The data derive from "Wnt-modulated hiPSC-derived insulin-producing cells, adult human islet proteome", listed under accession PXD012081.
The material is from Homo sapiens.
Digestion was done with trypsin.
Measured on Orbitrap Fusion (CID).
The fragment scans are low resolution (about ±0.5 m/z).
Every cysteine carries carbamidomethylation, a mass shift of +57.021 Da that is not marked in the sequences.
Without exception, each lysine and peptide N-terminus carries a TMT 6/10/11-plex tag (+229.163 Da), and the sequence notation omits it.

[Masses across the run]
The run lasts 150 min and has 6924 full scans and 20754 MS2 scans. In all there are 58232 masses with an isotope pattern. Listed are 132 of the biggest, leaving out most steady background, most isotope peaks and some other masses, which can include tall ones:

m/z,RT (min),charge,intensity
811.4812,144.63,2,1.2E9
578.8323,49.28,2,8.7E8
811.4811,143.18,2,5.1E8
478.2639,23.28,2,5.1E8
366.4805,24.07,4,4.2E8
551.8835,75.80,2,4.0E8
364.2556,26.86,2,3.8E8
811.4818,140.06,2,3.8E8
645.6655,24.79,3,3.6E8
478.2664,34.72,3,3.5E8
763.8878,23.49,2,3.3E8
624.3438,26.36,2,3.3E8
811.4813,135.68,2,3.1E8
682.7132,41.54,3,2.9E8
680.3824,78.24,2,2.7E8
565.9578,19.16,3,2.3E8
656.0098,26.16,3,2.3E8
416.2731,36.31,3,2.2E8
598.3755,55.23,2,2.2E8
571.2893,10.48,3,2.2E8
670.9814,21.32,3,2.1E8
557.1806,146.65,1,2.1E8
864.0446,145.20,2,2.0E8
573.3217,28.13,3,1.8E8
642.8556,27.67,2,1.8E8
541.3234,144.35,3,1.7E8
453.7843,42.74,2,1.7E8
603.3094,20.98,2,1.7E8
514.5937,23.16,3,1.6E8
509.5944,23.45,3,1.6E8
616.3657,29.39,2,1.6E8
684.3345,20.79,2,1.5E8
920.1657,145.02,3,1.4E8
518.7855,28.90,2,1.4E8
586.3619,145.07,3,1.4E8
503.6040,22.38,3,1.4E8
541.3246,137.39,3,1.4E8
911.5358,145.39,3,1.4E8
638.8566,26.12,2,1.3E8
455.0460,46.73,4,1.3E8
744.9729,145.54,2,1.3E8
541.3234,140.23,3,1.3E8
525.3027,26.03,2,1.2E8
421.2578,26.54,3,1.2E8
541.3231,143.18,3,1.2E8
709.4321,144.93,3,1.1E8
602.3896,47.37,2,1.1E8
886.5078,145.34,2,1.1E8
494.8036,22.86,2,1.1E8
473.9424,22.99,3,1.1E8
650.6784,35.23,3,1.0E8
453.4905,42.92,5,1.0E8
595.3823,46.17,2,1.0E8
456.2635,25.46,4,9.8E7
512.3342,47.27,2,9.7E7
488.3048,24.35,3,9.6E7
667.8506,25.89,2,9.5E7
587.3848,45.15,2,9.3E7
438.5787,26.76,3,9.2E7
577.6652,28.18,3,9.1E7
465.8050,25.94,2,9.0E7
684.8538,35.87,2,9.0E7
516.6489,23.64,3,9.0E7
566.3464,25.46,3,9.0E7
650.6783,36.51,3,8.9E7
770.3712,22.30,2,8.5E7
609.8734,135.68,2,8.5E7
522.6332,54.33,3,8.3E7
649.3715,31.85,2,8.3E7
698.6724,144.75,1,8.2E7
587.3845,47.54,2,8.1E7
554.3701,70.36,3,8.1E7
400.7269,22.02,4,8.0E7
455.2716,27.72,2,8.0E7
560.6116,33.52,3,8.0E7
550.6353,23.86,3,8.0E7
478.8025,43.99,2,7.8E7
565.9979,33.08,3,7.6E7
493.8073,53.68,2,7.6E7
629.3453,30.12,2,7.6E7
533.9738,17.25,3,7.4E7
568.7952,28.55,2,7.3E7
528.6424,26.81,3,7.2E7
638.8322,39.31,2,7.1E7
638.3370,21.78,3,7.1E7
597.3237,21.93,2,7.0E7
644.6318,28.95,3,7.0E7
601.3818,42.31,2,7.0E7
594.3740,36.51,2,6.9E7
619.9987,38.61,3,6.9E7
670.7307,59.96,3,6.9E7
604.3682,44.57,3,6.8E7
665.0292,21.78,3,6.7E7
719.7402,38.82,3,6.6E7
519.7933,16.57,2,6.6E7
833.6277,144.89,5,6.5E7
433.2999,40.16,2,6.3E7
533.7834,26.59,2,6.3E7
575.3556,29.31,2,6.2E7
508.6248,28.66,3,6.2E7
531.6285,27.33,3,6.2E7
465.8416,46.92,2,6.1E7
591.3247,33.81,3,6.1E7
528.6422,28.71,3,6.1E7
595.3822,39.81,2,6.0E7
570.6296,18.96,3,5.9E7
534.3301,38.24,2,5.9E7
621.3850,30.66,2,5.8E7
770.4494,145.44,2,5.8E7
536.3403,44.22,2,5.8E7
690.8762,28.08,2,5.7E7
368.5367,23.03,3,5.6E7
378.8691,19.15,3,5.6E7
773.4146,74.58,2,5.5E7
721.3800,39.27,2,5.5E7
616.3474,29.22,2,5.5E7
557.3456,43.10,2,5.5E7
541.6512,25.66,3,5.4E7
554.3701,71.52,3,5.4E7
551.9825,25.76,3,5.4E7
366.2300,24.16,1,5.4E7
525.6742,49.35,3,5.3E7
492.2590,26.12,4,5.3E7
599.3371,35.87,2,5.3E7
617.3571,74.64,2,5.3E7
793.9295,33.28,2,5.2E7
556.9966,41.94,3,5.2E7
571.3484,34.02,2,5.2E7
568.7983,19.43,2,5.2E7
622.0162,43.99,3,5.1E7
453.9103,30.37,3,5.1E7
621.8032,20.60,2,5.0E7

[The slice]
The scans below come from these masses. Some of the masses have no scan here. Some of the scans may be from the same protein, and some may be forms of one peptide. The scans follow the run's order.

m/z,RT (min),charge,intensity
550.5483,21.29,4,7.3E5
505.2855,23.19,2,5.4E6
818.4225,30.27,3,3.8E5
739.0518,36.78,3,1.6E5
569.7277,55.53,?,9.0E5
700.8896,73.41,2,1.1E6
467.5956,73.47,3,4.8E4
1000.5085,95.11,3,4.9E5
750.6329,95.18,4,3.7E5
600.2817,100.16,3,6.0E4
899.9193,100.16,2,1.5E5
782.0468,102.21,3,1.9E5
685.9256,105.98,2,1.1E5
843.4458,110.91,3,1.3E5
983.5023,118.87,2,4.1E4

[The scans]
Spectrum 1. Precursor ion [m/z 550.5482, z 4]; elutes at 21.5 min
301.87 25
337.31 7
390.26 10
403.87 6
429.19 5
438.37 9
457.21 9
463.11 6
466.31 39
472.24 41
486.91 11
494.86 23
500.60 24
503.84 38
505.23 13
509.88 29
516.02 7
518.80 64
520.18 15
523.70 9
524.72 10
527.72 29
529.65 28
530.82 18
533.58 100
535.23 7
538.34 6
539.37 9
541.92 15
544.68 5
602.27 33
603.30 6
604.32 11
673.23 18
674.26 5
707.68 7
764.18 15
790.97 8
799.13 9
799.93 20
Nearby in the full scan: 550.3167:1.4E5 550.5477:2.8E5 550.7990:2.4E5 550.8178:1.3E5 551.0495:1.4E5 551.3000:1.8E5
What each peak is: y4 (390.26); y5 (505.23); y6 (602.27); y6^2 (301.87); y7 (673.23); y7^2 (337.31); y15^3 (538.34); b8^2 (707.68); b8^3 (472.24); b9^2 (764.18); b10^2 (799.93); b10^3 (533.58); b12^3 (604.32); y6+i (603.30)
Rank 1: KSNIHCNTIAPN[Deamidated]AGSR
Assignment confidence: 0.95
Competing matches: none
Protein: Peroxisomal multifunctional enzyme type 2 (HSD17B4, P51659)

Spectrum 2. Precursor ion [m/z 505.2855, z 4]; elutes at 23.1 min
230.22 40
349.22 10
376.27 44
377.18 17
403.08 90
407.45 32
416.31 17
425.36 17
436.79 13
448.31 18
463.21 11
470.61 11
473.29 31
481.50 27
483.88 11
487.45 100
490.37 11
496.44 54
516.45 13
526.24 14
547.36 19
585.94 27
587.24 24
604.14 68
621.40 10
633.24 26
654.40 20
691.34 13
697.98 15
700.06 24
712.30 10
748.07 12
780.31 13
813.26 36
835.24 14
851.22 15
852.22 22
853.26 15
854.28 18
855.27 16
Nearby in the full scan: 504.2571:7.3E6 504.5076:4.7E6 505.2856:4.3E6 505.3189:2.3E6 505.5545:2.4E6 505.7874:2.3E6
What each peak is: none made
Rank 1: no peptide assigned

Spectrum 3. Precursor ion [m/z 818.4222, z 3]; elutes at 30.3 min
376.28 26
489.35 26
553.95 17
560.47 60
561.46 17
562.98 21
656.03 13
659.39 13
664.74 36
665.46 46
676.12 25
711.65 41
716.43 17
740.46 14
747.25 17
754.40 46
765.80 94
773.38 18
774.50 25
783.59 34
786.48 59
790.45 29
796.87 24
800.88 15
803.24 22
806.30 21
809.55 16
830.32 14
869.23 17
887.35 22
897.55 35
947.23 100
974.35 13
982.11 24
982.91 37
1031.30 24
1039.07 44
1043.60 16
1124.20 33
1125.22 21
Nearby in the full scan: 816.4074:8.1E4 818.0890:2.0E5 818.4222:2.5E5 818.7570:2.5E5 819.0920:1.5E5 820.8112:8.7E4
What each peak is: y1 (376.28); y2 (489.35); y3 (560.47); y4 (659.39); y5 (716.43); y6 (773.38); y7 (830.32); y8 (887.35); y9 (974.35); y10 (1031.30); y13^2 (664.74); y22^2 (1043.60); b10 (1124.20); b10^2 (562.98); b12^2 (676.12); b13^2 (711.65); b15^2 (783.59); b19^2 (897.55); b20^2 (947.23); b21^2 (982.91); b22^2 (1039.07); b15-H2O^2 (774.50); y3+i (561.46); b10+i (1125.22)
Rank 1: HPGGGESDASPEAGSGGGGVALK isolated at M+1
Assignment confidence: 0.99
Competing matches: none
Protein: Large neutral amino acids transporter small subunit 2 (SLC7A8, Q9UHI5)

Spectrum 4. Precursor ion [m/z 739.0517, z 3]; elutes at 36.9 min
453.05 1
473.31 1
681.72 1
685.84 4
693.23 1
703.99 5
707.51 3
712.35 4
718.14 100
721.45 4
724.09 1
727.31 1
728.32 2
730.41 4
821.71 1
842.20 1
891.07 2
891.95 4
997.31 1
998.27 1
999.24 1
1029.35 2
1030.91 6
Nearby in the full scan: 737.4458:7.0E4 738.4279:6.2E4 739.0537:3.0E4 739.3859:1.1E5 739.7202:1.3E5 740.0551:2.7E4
What each peak is: y8 (728.32)
Rank 1: GMPPPLR[Methyl]GGP[Oxidation]GGPGGPGGPMGR
Assignment confidence: 0.10
Competing matches: GMPPPLR[Methyl]GGPGGP[Oxidation]GGPGGPMGR 0.10; GM[Oxidation]PPPLR[Methyl]GGPGGPGGPGGPMGR 0.05; GMPPPLR[Methyl]GGPGGPGGP[Oxidation]GGPMGR 0.05
Protein: RNA-binding protein EWS (EWSR1, Q01844), if the peptide is right

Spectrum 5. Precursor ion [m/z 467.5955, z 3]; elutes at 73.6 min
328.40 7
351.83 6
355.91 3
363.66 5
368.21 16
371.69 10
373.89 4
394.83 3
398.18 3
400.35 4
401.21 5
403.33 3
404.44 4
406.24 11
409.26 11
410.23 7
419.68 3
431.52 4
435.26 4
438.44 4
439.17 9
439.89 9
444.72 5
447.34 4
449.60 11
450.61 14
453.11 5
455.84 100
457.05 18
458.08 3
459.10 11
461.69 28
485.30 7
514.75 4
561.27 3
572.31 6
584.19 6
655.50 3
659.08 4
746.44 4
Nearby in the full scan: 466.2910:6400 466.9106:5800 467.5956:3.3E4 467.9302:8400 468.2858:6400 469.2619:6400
What each peak is: y4 (572.31); y7^2 (409.26); y8^2 (444.72); b4 (584.19); b5 (655.50); b6^2 (371.69); b8^2 (459.10); b7-H2O^2 (406.24); b8-H2O^2 (449.60); precursor-H2O^3 (461.69)
Rank 1: AVLAASSSYFR
Assignment confidence: 0.99
Competing matches: none
Protein: Nucleus accumbens-associated protein 1 (NACC1, Q96RE7)

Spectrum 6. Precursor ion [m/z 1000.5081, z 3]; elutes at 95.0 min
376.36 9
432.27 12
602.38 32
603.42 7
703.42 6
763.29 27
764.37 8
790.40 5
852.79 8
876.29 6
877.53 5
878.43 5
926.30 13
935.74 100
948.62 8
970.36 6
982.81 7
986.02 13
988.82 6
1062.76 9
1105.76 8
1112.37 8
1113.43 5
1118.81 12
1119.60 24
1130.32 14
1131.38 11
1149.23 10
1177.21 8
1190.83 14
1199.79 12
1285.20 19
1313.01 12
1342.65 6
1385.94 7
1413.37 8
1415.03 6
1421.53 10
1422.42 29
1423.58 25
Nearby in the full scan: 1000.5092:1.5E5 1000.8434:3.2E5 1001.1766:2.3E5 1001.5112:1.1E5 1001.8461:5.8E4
What each peak is: y1 (376.36); y3 (602.38); y4 (703.42); y5 (790.40); y8 (1130.32); y11^2 (852.79); y13^2 (982.81); y14^2 (1062.76); y19^2 (1342.65); b2 (432.27); b5 (763.29); b6 (876.29); b12^2 (935.74); b15^2 (1105.76); b16^2 (1149.23); b17^2 (1199.79); b19^2 (1313.01); b17-H2O^2 (1190.83); y12^2 or b12-H2O^2 (926.30); y3+i (603.42); b5+i (764.37); y8+i (1131.38)
Rank 1: SDSEDICLFTKDEPNSTPEK
Assignment confidence: 0.99
Competing matches: none
Protein: Ribosomal L1 domain-containing protein 1 (RSL1D1, O76021)

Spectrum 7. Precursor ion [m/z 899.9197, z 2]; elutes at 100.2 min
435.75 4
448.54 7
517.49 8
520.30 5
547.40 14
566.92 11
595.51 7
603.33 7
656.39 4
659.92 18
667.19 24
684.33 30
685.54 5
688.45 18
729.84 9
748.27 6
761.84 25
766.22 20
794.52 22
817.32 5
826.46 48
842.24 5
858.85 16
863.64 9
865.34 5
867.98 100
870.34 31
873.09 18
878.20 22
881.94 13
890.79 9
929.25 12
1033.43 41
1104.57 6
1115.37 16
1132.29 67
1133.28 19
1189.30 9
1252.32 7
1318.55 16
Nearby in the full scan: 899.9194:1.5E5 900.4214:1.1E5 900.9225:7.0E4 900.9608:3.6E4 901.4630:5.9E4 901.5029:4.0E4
What each peak is: y6 (667.19); y7 (766.22); y8 (929.25); y9 (1115.37); y10 (1252.32); b3 (547.40); b4 (684.33); b5 (870.34); b6 (1033.43); b7^2 (566.92); b9 (1318.55); b9^2 (659.92); b10^2 (688.45); b11^2 (761.84); b12^2 (826.46); y7-H2O (748.27); b12-H2O^2 (817.32); a4 (656.39); a5 (842.24); a7 (1104.57); precursor-H2O^2 (890.79)
Rank 1: AFVHWYVGEGM[Oxidation]EE
Assignment confidence: 0.99
Competing matches: none
Protein: Tubulin alpha-1A chain (TUBA1A, Q71U36) (or a close relative)

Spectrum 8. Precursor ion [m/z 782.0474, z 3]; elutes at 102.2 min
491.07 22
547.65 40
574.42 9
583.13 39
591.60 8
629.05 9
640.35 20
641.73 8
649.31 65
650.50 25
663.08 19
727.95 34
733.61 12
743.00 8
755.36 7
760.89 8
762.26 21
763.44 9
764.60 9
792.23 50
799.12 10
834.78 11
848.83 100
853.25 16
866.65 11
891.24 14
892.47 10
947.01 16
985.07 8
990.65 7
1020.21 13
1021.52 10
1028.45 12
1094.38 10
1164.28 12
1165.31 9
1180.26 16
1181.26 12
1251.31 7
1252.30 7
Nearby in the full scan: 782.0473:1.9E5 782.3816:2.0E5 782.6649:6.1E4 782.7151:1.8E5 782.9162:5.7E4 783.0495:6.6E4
What each peak is: y5 (649.31); y6 (762.26); y7 (891.24); y8 (1020.21); y9 (1180.26); y10 (1251.31); y14^2 (853.25); b3 (640.35); b6^2 (491.07); b7^2 (547.65); b8 (1164.28); b8^2 (583.13); b9^2 (663.08); b11^2 (792.23); b12^2 (848.83); b15^2 (1028.45); y5+i (650.50); y6+i (763.44); b8+i (1165.31); y9+i (1181.26); y10+i (1252.30)
Rank 1: HSWPENLACEELPVYDR
Assignment confidence: 0.99
Competing matches: none
Protein: Secreted frizzled-related protein 3 (FRZB, Q92765)

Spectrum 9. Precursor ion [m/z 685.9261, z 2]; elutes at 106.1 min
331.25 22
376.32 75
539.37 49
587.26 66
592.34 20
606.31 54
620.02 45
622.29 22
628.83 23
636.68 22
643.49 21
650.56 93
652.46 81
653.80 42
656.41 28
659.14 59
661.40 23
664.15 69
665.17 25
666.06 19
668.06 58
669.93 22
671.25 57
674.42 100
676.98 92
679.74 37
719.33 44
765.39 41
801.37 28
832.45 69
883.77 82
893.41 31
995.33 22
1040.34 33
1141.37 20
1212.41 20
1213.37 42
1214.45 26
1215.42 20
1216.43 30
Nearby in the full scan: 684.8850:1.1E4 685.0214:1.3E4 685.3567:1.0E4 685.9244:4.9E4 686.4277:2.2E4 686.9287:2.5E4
What each peak is: y1 (376.32); y2 (539.37); y3 (652.46); y4 (765.39); y5 (893.41); y6 (1040.34); b1 (331.25); b3 (606.31); b4 (719.33); b5 (832.45); b6 (995.33); precursor-H2O^2 (676.98)
Rank 1: TFQILYK
Assignment confidence: 0.99
Competing matches: none
Protein: Protein FAM135A (FAM135A, Q9P2D6)

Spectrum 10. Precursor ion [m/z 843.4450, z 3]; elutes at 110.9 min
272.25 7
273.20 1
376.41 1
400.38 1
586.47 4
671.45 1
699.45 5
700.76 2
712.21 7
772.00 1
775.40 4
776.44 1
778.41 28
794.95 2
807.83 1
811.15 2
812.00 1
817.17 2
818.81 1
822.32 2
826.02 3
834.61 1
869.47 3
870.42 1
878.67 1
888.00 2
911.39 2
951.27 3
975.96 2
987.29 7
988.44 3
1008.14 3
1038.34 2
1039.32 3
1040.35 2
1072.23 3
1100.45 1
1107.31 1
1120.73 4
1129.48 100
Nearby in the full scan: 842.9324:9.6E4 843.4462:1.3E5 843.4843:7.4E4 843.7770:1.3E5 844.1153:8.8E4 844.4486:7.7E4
What each peak is: y2 (272.25); b9^2 (712.21); b11^2 (869.47); b12^2 (951.27); b15^2 (1129.48)
Rank 1: VSYSLNGKDWEYIQDPR
Assignment confidence: 0.45
Competing matches: none
Protein: Neuropilin-2 (NRP2, O60462), if the peptide is right

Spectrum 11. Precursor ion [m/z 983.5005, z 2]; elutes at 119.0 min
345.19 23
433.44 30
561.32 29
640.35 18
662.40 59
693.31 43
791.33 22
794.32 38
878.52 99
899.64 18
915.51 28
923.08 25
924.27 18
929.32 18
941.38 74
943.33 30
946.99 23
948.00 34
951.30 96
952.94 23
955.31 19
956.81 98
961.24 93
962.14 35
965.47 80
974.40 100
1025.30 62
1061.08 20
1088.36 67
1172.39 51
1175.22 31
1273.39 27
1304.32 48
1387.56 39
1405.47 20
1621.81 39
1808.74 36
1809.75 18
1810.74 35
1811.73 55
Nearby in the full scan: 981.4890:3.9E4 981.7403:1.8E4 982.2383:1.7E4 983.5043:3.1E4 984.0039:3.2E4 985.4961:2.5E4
What each peak is: y2 (433.44); y4 (561.32); y5 (662.40); y6 (791.33); y7 (878.52); y8 (1025.30); y9 (1172.39); y10 (1273.39); y11 (1387.56); y13 (1621.81); b1 (345.19); b4 (693.31); b5 (794.32); b6 (941.38); b7 (1088.36); b9 (1304.32); b10 (1405.47); precursor-H2O^2 (974.40)
Rank 1: DSFNTFFSETGAGK
Assignment confidence: 0.99
Competing matches: none
Protein: Tubulin alpha-1A chain (TUBA1A, Q71U36) (or a close relative)

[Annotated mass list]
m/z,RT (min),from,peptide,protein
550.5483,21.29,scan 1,KSNIHCNTIAPN[Deamidated]AGSR,HSD17B4
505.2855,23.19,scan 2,unassigned,-
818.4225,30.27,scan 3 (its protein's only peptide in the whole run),HPGGGESDASPEAGSGGGGVALK isolated at M+1,SLC7A8 (rests on one peptide)
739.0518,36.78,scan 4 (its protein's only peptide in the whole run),GMPPPLR[Methyl]GGP[Oxidation]GGPGGPGGPMGR (only a guess),"EWSR1, if the peptide is right (rests on one peptide)"
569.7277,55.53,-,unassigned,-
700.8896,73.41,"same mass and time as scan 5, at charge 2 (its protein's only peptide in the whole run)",AVLAASSSYFR,NACC1 (rests on one peptide)
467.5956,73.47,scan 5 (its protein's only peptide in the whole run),AVLAASSSYFR,NACC1 (rests on one peptide)
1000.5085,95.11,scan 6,SDSEDICLFTKDEPNSTPEK,RSL1D1
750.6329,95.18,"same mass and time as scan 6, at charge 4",SDSEDICLFTKDEPNSTPEK,RSL1D1
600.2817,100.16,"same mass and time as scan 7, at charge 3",AFVHWYVGEGM[Oxidation]EE,TUBA1A (or a close relative)
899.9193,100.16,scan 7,AFVHWYVGEGM[Oxidation]EE,TUBA1A (or a close relative)
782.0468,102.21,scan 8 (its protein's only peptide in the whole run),HSWPENLACEELPVYDR,FRZB (rests on one peptide)
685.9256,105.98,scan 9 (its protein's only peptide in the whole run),TFQILYK,FAM135A (rests on one peptide)
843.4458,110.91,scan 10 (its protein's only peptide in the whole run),VSYSLNGKDWEYIQDPR (only a guess),"NRP2, if the peptide is right (rests on one peptide)"
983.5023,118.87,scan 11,DSFNTFFSETGAGK,TUBA1A (or a close relative)

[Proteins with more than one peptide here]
- Scans 7 and 11: 2 peptides of Tubulin alpha-1A chain (TUBA1A, Q71U36). These scans cover residues 47-60 and 403-415 of its 451 residues. Each could also come from a close relative.